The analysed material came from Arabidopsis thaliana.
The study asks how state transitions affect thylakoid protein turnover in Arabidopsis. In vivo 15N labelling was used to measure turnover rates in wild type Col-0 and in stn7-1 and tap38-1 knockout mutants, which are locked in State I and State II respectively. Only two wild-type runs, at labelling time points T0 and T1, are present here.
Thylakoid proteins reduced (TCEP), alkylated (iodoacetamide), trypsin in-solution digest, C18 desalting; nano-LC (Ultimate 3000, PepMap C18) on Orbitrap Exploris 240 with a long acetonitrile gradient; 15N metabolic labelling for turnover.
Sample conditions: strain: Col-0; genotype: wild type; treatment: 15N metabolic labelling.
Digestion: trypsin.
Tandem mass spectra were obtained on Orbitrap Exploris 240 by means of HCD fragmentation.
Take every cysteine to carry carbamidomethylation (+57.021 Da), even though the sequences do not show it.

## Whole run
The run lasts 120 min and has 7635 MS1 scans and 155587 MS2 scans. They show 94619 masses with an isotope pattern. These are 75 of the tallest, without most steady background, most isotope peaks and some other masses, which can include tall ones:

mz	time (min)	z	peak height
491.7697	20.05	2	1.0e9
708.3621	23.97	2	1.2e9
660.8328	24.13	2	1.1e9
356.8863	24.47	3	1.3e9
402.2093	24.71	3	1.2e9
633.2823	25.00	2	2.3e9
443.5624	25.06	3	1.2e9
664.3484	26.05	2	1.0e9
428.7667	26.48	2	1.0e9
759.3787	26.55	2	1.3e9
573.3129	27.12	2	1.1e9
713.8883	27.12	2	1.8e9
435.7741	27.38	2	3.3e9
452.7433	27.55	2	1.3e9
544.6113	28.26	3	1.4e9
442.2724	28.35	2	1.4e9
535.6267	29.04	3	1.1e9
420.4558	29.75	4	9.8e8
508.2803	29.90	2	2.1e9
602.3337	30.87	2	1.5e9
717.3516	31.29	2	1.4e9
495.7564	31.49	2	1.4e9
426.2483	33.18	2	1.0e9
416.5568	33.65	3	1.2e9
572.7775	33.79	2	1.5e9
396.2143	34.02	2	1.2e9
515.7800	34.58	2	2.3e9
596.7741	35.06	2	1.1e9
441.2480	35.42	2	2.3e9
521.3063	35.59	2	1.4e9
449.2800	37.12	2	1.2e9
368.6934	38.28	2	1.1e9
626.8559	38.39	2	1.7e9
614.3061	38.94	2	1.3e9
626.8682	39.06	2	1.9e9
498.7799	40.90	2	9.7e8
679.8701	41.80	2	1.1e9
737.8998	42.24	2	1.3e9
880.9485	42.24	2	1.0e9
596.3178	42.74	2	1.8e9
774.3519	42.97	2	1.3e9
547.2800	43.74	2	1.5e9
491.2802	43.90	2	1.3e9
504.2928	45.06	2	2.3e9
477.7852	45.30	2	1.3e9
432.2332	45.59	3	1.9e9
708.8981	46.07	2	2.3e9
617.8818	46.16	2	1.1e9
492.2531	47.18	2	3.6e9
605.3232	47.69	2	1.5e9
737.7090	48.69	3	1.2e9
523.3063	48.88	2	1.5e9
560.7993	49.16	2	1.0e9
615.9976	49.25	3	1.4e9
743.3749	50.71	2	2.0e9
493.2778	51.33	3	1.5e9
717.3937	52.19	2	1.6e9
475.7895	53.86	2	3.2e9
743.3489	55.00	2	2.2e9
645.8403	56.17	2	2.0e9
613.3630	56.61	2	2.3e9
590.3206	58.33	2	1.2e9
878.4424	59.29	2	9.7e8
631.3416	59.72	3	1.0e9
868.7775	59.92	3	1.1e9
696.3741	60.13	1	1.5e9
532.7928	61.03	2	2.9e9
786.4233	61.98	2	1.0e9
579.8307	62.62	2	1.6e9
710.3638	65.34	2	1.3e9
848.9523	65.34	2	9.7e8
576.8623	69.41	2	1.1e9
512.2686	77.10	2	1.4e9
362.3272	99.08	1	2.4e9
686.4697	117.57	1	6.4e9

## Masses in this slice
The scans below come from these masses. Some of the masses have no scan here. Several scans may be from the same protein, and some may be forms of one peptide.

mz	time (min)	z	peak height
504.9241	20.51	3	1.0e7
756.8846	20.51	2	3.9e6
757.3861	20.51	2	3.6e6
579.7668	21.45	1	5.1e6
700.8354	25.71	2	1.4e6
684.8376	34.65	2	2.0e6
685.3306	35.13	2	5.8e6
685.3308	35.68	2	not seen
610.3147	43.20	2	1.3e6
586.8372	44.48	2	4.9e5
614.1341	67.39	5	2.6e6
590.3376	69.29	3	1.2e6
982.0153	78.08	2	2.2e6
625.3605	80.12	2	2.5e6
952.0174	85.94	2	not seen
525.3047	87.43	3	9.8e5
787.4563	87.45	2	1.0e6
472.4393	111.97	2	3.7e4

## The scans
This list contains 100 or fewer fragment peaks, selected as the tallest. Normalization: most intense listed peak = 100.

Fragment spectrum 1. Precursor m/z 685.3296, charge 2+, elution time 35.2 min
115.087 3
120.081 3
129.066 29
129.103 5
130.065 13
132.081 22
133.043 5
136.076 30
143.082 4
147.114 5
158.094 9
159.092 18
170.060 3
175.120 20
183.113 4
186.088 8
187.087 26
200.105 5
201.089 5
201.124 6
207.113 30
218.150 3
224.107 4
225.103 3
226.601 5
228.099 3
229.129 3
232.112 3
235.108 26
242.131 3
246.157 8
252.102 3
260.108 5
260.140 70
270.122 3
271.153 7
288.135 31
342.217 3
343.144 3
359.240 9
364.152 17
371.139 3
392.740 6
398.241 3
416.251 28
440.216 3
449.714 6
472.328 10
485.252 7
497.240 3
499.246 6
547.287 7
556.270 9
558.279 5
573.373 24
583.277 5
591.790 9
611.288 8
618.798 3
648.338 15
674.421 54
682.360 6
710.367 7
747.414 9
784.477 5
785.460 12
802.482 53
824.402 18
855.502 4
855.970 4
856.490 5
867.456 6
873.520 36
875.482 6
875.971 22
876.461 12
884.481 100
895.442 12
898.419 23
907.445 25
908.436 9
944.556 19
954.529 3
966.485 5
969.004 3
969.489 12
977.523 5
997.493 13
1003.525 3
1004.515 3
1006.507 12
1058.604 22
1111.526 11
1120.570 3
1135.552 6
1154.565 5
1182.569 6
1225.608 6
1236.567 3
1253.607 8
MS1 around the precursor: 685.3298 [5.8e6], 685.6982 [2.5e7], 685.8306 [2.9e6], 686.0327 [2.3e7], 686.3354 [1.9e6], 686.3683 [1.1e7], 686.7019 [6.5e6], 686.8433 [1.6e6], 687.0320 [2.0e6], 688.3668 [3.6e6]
What each peak is: 129.103 y1-H2O; 133.043 C(cam) immonium; 136.076 Y immonium; 147.114 y1; 201.124 y2-NH3; 207.113 a2; 218.150 y2; 235.108 b2; 364.152 b3; 398.241 y4-H2O; 416.251 y4; 547.287 y5; 648.338 y6; 747.414 y7; 907.445 y8; 1006.507 y9; 1135.552 y10
Possible sequences:
1. YAQ[+0.9840]VCVTMPTAK, 99%
Source protein: Photosystem II 5 kDa protein, chloroplastic (PSBT, Q39195)

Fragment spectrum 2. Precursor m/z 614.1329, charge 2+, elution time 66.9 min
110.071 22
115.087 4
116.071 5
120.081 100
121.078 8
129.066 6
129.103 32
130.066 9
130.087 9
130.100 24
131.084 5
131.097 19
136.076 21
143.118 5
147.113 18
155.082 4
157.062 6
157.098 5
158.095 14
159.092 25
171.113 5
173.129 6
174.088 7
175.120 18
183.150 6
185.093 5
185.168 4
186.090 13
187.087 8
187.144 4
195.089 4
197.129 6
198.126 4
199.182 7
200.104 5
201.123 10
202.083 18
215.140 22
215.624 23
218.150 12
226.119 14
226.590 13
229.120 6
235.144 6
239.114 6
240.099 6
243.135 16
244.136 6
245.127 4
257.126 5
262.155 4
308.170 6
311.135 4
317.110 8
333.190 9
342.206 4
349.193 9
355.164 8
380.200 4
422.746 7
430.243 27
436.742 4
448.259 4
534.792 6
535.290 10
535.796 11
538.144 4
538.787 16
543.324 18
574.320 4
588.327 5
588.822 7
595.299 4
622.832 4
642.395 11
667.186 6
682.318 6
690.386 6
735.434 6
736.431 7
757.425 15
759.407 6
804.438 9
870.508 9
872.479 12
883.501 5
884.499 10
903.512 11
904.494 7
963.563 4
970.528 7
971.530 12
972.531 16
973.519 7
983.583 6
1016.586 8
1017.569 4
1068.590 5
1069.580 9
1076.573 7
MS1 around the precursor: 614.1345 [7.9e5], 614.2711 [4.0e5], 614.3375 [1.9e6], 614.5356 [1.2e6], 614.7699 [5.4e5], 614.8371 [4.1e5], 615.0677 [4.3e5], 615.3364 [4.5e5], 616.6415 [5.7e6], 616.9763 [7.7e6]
What each peak is: none made
Possible sequences: unknown

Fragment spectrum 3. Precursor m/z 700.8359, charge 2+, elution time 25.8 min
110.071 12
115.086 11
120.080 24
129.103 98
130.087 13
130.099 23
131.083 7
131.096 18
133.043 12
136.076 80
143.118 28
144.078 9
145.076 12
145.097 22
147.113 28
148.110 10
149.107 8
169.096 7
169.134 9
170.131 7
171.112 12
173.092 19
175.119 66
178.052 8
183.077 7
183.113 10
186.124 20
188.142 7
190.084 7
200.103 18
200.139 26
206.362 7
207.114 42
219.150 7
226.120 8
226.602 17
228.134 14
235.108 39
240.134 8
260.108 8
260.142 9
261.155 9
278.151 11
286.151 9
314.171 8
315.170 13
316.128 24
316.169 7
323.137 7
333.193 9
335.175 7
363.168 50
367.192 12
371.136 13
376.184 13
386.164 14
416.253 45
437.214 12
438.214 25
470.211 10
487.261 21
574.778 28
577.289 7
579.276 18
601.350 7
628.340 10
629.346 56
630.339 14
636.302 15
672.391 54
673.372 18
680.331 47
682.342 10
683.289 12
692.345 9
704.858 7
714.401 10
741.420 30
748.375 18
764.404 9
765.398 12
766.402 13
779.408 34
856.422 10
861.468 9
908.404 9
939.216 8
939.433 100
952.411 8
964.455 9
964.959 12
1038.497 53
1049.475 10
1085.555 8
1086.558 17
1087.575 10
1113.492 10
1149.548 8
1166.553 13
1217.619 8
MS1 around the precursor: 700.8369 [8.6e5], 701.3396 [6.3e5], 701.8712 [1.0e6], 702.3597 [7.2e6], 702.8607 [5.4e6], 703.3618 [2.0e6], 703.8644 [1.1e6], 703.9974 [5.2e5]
Compared with scan 1, the neutral mass is about 31.01 Da heavier. Recurring here: that scan's b2, y1 and y4. Moved by the same mass: scan 1's y10 to 1166.553.
What each peak is: 129.103 y1-H2O; 130.087 y1-NH3; 133.043 C(cam) immonium; 136.076 Y immonium; 147.113 y1; 200.139 y2-H2O; 207.114 a2; 235.108 b2; 335.175 a3; 363.168 b3; 416.253 y4; 470.211 y8++; 574.778 y10-H2O++; 579.276 y5; 680.331 y6; 779.408 y7; 939.433 y8; 1038.497 y9; 1149.548 y10-NH3; 1166.553 y10
Possible sequences:
1. YAQVCVTM[+31.9898]PTAK, 90%
Source protein: Photosystem II 5 kDa protein, chloroplastic (PSBT, Q39195)

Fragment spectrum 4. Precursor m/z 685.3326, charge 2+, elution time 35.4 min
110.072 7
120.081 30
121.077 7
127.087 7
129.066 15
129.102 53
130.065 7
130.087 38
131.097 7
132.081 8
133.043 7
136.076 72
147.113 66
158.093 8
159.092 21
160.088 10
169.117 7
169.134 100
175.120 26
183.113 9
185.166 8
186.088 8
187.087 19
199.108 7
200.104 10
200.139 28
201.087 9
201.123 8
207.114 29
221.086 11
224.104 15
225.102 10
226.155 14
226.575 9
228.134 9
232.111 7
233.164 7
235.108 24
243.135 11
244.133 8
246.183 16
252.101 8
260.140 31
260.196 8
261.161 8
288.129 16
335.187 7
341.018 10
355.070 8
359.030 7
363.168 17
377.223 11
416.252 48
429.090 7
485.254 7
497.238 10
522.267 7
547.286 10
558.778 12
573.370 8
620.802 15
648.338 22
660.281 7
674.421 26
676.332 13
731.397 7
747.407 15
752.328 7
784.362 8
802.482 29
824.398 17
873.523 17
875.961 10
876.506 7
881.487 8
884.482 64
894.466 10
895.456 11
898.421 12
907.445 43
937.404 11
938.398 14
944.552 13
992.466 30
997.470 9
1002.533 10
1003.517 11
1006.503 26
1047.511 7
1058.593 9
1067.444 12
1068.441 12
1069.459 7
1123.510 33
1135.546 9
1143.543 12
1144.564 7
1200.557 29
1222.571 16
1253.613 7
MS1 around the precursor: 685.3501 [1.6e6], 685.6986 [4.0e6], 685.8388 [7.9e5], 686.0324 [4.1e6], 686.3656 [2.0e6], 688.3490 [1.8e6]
What each peak is: 129.102 y1-H2O; 130.087 y1-NH3; 133.043 C(cam) immonium; 136.076 Y immonium; 147.113 y1; 200.139 y2-H2O; 201.123 y2-NH3; 207.114 a2; 235.108 b2; 363.168 b3; 416.252 y4; 547.286 y5; 558.778 y10-H2O++; 648.338 y6; 676.332 parent-NH3++; 747.407 y7; 907.445 y8; 1006.503 y9; 1222.571 b11
Possible sequences:
1. YAQVCVTMPTAK picked at isotope +1, 65%
2. YAQ[+0.9840]VCVTMPTAK, 25%
Source protein: Photosystem II 5 kDa protein, chloroplastic (PSBT, Q39195)

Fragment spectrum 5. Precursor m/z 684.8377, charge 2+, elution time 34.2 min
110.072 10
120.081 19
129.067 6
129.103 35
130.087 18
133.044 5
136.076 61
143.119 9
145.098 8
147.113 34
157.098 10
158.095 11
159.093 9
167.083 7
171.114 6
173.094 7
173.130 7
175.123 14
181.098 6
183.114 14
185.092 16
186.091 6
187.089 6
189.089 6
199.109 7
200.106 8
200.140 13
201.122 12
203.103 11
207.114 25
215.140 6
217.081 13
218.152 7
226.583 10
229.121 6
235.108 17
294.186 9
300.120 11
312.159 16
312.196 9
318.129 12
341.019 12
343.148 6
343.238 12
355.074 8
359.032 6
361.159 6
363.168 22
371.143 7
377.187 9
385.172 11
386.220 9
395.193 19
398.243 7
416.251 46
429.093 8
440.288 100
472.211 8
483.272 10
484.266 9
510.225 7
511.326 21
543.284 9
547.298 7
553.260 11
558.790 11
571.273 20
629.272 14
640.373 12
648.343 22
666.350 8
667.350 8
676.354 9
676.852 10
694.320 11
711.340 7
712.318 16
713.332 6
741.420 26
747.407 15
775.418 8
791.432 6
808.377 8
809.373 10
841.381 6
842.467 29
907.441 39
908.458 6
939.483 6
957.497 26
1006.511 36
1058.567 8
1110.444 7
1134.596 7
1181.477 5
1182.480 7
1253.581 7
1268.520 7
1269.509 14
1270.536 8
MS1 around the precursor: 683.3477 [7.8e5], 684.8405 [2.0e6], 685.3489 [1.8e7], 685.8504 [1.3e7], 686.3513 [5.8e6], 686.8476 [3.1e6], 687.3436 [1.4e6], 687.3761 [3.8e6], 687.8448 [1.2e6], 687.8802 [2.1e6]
Compared with scan 1, this peptide measures about 0.98 Da lighter. Shared peaks include scan 1's y1, y2, y4, y5, y6, y7, y8 and y9. Shifted by that mass: scan 1's b3 to 363.168.
What each peak is: 129.103 y1-H2O; 130.087 y1-NH3; 133.044 C(cam) immonium; 136.076 Y immonium; 147.113 y1; 200.140 y2-H2O; 201.122 y2-NH3; 207.114 a2; 218.152 y2; 235.108 b2; 363.168 b3; 398.243 y4-H2O; 416.251 y4; 547.298 y5; 558.790 y10-H2O++; 648.343 y6; 747.407 y7; 907.441 y8; 1006.511 y9
Possible sequences:
1. YAQVCVTMPTAK, 99%
Source protein: Photosystem II 5 kDa protein, chloroplastic (PSBT, Q39195)

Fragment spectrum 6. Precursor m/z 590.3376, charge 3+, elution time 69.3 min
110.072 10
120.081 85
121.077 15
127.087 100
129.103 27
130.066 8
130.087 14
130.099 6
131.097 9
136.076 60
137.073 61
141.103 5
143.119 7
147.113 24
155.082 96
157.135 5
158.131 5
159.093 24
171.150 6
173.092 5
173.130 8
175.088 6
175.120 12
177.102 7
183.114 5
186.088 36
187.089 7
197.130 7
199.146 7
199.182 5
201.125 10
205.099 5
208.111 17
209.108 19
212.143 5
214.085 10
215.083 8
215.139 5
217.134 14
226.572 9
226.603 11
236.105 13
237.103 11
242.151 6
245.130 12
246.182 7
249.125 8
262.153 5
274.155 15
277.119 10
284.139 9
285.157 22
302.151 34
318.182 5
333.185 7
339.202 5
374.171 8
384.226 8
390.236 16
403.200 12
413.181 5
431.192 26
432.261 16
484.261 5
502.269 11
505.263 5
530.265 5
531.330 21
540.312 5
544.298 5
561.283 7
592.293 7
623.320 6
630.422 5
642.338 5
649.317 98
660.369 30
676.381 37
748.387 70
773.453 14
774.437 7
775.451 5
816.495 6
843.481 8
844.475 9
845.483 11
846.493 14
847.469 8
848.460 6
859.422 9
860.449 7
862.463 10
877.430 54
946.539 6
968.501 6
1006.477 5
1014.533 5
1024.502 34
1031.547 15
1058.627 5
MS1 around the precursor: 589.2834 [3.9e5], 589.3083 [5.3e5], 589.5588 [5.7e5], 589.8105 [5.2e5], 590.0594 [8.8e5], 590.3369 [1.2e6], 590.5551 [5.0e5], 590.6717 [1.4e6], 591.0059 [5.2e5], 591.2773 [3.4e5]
What each peak is: 175.120 y1; 186.088 b2; 262.153 y2; 285.157 b3; 333.185 y3; 384.226 b4; 432.261 y4; 531.330 y5; 660.369 y6; 773.453 y7; 1014.533 y10-NH3; 1031.547 y10
Possible sequences:
1. ANVVVAALGNSLEVVASR, 90%
Source protein: Protein DJ-1 homolog B (DJ1B, Q9MAH3)

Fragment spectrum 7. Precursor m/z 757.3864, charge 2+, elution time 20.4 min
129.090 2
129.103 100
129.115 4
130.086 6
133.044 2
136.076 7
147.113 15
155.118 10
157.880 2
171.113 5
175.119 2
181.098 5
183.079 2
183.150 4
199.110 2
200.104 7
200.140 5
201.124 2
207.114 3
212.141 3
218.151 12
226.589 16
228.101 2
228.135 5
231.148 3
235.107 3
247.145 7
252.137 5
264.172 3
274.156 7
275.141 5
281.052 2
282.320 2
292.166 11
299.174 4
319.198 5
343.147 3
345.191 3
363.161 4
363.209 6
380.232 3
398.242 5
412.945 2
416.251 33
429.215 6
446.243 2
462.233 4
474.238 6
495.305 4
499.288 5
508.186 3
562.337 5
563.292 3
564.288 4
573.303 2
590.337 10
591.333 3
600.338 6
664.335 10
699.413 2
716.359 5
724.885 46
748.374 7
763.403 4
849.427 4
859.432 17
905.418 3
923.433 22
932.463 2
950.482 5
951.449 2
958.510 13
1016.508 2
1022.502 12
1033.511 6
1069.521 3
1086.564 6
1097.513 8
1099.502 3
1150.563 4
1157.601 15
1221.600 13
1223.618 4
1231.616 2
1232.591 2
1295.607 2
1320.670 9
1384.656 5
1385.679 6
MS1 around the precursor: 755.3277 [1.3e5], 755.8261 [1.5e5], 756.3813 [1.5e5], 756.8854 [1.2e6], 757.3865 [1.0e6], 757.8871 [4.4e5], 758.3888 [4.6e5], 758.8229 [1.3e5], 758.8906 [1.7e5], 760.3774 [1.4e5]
What each peak is: 129.103 y1-H2O; 130.086 y1-NH3; 133.044 C(cam) immonium; 136.076 Y immonium; 147.113 y1; 200.140 y2-H2O; 201.124 y2-NH3; 218.151 y2; 264.172 a2; 274.156 b2-H2O; 275.141 b2-NH3; 292.166 b2; 299.174 int. AQV; 319.198 y3; 345.191 b3-H2O; 398.242 y4-H2O; 416.251 y4; 462.233 int. YAQV; 474.238 b4-NH3; 499.288 y5-CH4SO; 563.292 y5; 573.303 b5-NH3; 600.338 y6-CH4SO; 664.335 y6; 724.885 parent-CH4SO++; 748.374 parent-NH3++; 763.403 y7; 849.427 b7; 859.432 y8-CH4SO; 905.418 y8-H2O; 923.433 y8; 932.463 b8-H2O; 950.482 b8; 958.510 y9-CH4SO; 1022.502 y9; 1033.511 b9-CH4SO; 1069.521 a9; 1086.564 y10-CH4SO; 1097.513 b9; 1150.563 y10; 1157.601 y11-CH4SO; 1221.600 y11; 1231.616 b11-CH4SO; 1295.607 b11; 1320.670 y12-CH4SO; 1384.656 y12
Possible sequences:
1. KYAQVCVTM[+15.9949]PTAK picked at isotope +1, 99%
Source protein: Photosystem II 5 kDa protein, chloroplastic (PSBT, Q39195)

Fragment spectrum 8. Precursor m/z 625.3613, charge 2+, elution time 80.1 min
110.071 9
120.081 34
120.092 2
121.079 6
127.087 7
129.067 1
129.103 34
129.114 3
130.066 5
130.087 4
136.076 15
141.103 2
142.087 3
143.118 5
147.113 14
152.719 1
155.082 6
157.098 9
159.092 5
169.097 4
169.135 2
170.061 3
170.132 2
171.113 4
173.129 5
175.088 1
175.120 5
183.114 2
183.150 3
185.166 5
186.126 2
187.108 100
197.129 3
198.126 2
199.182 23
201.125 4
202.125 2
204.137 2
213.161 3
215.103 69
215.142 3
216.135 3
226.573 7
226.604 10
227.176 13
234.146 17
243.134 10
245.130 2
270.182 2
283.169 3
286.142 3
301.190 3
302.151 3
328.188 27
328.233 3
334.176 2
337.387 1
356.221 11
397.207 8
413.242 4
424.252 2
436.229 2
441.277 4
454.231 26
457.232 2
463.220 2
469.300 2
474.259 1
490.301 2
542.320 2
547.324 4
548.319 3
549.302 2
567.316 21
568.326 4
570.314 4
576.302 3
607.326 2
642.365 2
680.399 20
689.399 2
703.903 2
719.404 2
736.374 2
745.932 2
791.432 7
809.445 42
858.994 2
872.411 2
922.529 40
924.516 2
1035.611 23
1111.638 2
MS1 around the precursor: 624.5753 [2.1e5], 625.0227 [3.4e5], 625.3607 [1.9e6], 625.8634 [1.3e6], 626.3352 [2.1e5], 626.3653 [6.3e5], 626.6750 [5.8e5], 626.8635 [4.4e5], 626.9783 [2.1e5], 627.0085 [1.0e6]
What each peak is: 129.103 y1-H2O; 130.087 y1-NH3; 136.076 Y immonium; 143.118 int. LG-CO; 147.113 y1; 171.113 int. LG; 185.166 int. VL-CO; 187.108 a2; 199.182 int. LL-CO; 213.161 int. VL; 215.103 b2; 215.142 int. LE-CO; 216.135 y2-H2O; 227.176 int. LL; 234.146 y2; 243.134 int. LE; 328.188 b3; 334.176 int. LGY; 356.221 int. LLE; 397.207 y3; 413.242 int. EILG; 441.277 b4; 454.231 y4; 542.320 a5; 549.302 y5-H2O; 567.316 y5; 570.314 b5; 680.399 y6; 791.432 y7-H2O; 809.445 y7; 922.529 y8; 1035.611 y9
Possible sequences:
1. DVLLEILGYSK, 99%
Source protein: peptidylprolyl isomerase (AN1_LOCUS9475, A0A654EXL8)

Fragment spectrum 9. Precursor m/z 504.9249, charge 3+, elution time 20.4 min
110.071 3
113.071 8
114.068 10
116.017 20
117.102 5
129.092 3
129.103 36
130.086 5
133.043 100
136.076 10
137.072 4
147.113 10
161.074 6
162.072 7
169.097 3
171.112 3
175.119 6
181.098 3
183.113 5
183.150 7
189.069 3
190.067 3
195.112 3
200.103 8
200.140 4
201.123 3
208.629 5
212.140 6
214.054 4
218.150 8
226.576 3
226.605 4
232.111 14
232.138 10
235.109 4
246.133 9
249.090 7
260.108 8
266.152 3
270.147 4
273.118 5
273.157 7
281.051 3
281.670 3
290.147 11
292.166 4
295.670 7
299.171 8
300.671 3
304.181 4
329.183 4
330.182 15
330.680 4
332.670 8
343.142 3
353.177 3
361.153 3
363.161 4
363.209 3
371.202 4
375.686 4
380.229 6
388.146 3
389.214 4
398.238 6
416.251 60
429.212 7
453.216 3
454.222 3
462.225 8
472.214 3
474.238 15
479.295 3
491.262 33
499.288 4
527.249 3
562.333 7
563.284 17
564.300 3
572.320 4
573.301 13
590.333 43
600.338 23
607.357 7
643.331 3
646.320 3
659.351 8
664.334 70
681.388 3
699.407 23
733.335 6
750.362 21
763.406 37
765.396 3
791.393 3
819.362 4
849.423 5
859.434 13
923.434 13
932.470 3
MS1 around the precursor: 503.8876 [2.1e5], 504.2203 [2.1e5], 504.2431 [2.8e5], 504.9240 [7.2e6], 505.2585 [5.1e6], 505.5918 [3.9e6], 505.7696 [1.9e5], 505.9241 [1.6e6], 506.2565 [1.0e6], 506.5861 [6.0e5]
Compared with scan 5, this peptide measures about 144.09 Da heavier. Recurring here: scan 5's y1, y2 and y4.
What each peak is: 129.103 y1-H2O; 130.086 y1-NH3; 133.043 C(cam) immonium; 136.076 Y immonium; 147.113 y1; 200.103 int. AQ; 200.140 y2-H2O; 201.123 y2-NH3; 208.629 y4++; 218.150 y2; 232.111 int. VC-CO; 235.109 int. YA; 246.133 b4++; 249.090 int. TM[+15.9949]; 260.108 int. VC; 270.147 int. PTA; 292.166 b2; 295.670 b5++; 299.171 int. AQV; 300.671 y6-CH4SO++; 332.670 y6++; 343.142 int. CVT-H2O; 361.153 int. CVT; 363.209 b3; 375.686 b6++; 398.238 y4-H2O; 416.251 y4; 453.216 y8-H2O++; 462.225 y8++; 474.238 b4-NH3; 491.262 b4; 499.288 y5-CH4SO; 562.333 a5; 563.284 y5; 572.320 b5-H2O; 573.301 b5-NH3; 590.333 b5; 600.338 y6-CH4SO; 646.320 y6-H2O; 664.334 y6; 699.407 y7-CH4SO; 733.335 b6-NH3; 750.362 b6; 763.406 y7; 849.423 b7; 859.434 y8-CH4SO; 923.434 y8; 932.470 b8-H2O
Possible sequences:
1. KYAQVCVTM[+15.9949]PTAK, 99%
Source protein: Photosystem II 5 kDa protein, chloroplastic (PSBT, Q39195)

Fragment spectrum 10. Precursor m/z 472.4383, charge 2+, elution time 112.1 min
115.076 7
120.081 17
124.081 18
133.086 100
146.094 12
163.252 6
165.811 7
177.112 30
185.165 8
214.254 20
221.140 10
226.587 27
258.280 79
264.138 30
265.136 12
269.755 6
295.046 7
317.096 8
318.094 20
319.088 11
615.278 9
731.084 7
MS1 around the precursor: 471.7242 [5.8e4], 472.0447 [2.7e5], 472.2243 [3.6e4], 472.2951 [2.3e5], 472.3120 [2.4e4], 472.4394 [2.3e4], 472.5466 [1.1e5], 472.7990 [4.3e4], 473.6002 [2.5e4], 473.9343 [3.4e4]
What each peak is: none made
Possible sequences: unassigned

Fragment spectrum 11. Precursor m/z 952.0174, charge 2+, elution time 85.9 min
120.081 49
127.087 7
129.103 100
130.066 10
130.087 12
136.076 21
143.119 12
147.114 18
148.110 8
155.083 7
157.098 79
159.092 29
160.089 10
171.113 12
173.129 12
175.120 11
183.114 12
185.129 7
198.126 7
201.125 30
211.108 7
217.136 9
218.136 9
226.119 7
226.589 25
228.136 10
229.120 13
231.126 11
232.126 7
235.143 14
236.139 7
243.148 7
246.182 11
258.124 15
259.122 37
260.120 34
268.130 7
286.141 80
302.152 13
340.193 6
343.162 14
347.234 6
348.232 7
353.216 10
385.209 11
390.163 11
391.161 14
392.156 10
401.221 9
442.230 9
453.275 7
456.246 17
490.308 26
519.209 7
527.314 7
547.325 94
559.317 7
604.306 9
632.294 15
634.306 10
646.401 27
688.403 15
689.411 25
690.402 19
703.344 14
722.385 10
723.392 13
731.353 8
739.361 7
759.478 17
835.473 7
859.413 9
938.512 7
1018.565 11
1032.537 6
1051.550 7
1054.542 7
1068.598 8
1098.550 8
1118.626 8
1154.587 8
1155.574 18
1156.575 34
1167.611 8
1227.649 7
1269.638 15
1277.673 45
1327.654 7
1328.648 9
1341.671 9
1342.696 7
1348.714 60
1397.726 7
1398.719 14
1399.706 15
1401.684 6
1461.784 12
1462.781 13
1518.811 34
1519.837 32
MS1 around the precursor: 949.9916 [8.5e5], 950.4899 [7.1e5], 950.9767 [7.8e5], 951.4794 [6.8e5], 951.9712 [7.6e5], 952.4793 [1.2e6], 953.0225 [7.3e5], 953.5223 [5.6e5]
What each peak is: 120.081 F immonium; 129.103 a2; 130.087 y1-NH3; 147.114 y1; 157.098 b2; 246.182 y2; 268.130 b3-H2O; 286.141 b3; 302.152 int. GPF; 385.209 b4; 401.221 int. GPFV; 442.230 b5; 490.308 y4; 547.325 y5; 722.385 y13-H2O++; 1227.649 b12; 1277.673 y11; 1348.714 y12; 1461.784 y13; 1462.781 y13 M+1; 1518.811 y14
Possible sequences:
1. GVEVGLAHGFFLEGPFVK, 75%

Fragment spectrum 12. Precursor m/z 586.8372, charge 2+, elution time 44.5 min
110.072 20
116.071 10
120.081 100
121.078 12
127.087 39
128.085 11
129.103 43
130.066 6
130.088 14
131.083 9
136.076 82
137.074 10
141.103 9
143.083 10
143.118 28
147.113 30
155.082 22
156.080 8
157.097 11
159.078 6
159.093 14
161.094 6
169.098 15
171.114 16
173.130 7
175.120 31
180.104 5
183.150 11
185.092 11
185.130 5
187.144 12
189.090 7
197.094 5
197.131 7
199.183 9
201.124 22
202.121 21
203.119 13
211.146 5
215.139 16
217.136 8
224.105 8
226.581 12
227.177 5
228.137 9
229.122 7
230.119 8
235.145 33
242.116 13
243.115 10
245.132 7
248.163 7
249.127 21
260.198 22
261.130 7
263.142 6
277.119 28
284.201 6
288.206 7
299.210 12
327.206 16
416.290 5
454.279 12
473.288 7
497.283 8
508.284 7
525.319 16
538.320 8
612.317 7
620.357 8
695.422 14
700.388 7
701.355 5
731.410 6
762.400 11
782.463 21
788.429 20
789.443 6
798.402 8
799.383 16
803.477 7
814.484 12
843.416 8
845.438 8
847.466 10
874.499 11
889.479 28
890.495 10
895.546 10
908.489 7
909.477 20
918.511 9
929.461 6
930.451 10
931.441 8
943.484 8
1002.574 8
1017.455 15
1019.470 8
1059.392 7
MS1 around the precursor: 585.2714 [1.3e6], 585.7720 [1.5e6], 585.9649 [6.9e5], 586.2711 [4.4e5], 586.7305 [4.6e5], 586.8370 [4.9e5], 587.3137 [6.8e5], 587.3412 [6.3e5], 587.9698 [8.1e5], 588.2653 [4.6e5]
What each peak is: 143.118 a2; 171.114 b2; 175.120 y1; 284.201 b3; 288.206 y2; 731.410 y7; 788.429 y8; 889.479 y9; 1002.574 y10
Possible sequences:
1. GIITGSADGLLR, 85%
Source protein: DENN domain and WD repeat-containing protein SCD1 (SCD1, Q8RXA7)

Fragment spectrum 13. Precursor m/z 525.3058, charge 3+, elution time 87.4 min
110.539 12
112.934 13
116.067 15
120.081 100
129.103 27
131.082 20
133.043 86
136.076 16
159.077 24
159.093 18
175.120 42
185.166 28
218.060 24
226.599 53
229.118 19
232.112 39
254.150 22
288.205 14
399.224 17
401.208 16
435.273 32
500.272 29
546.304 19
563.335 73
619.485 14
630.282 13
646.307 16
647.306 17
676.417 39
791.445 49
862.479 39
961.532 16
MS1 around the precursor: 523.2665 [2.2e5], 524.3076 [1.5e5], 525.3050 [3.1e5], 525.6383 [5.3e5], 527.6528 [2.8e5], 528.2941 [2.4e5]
What each peak is: 120.081 F immonium; 131.082 a2; 159.077 b2; 175.120 y1; 229.118 int. EV; 254.150 b3-H2O; 288.205 y2; 399.224 int. LVAD; 401.208 b4; 435.273 y3; 500.272 b5; 546.304 y4-NH3; 563.335 y4; 676.417 y5; 791.445 y6; 862.479 y7
Possible sequences:
1. ASLEVLVADLQFLR, 99%
Source protein: Prefoldin subunit 3 (PFD3, P57741)

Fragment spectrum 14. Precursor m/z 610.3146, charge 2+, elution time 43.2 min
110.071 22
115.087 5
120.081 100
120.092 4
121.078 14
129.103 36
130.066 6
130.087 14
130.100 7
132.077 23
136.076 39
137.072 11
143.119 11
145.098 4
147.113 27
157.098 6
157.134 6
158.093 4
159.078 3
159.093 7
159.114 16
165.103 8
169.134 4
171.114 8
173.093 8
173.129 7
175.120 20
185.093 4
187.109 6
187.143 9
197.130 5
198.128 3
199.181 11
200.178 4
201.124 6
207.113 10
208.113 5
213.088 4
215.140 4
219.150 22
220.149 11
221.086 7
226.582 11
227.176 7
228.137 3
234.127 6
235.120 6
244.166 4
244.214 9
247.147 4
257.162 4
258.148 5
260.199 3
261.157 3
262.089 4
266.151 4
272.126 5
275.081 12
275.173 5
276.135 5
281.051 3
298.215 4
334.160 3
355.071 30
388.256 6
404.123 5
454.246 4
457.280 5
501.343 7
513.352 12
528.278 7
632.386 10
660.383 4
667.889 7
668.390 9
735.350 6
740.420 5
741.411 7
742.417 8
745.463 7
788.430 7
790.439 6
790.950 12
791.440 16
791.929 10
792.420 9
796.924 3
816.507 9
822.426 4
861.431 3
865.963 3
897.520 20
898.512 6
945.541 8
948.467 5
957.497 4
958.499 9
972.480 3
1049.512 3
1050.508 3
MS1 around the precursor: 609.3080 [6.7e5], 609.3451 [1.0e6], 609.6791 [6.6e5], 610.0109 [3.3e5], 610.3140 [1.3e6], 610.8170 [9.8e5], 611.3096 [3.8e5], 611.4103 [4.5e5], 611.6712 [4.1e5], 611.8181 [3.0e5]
What each peak is: 129.103 y1-H2O; 130.087 y1-NH3; 147.113 y1; 257.162 y2-H2O; 258.148 y2-NH3; 275.081 b2; 275.173 y2; 388.256 y3; 404.123 b3; 501.343 y4; 632.386 y5; 745.463 y6; 816.507 y7; 945.541 y8
Possible sequences:
1. NCEALMLLQK, 90%
Source protein: Helicase ATP-binding domain-containing protein (AXX17_At5g33380, A0A178UJD5)

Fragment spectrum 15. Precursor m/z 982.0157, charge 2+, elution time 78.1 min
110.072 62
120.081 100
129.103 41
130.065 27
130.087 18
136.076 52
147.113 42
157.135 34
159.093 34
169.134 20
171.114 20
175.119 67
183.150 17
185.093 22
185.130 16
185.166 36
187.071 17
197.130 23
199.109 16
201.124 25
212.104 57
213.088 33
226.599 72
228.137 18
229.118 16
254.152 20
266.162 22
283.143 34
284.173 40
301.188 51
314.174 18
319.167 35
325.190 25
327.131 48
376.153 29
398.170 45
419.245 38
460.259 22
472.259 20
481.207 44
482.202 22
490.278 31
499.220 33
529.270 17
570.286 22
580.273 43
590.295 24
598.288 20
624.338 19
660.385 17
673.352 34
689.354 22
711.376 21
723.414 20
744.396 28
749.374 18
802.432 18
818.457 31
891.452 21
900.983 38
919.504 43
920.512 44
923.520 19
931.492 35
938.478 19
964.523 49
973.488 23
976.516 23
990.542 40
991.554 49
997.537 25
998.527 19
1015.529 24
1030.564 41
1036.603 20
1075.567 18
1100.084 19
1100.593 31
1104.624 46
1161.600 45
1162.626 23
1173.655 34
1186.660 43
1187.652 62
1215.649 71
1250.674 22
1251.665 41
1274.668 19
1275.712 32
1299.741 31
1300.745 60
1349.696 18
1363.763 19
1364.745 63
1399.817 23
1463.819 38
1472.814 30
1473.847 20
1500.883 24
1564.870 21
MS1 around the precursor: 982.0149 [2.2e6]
What each peak is: 136.076 Y immonium; 175.119 y1; 185.166 a2; 570.286 b5-H2O; 689.354 b6; 802.432 b7; 931.492 y8; 973.488 parent-NH3++; 1030.564 y9; 1161.600 b10; 1274.668 b11
Possible sequences:
1. VLPYDTLMVELDVSNVR, 90%
Source protein: COP9 signalosome complex subunit 7 (CSN7, Q94JU3)

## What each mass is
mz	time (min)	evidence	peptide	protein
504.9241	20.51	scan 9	KYAQVCVTM[+15.9949]PTAK	PSBT
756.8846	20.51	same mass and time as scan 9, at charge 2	KYAQVCVTM[+15.9949]PTAK	PSBT
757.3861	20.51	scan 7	KYAQVCVTM[+15.9949]PTAK picked at isotope +1	PSBT
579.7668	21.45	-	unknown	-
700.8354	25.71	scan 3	YAQVCVTM[+31.9898]PTAK	PSBT
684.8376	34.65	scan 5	YAQVCVTMPTAK	PSBT
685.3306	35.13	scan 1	YAQ[+0.9840]VCVTMPTAK	PSBT
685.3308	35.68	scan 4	YAQVCVTMPTAK picked at isotope +1 (uncertain)	PSBT
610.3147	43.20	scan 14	NCEALMLLQK	Helicase ATP-binding domain-containing protein (A0A178UJD5)
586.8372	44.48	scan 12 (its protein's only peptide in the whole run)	GIITGSADGLLR	SCD1 (rests on one peptide)
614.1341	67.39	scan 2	unknown	-
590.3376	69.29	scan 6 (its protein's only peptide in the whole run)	ANVVVAALGNSLEVVASR	DJ1B (rests on one peptide)
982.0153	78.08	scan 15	VLPYDTLMVELDVSNVR	CSN7
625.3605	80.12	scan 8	DVLLEILGYSK	peptidylprolyl isomerase (A0A654EXL8)
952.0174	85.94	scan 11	GVEVGLAHGFFLEGPFVK (uncertain)	-
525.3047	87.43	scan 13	ASLEVLVADLQFLR	PFD3
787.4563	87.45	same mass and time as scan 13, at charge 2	ASLEVLVADLQFLR	PFD3
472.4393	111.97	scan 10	unknown	-

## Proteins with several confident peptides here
- Scans 1, 3, 4, 5, 7 and 9: 2 peptides of Photosystem II 5 kDa protein, chloroplastic (PSBT, Q39195). These scans cover residues 87-99 of its 103 residues.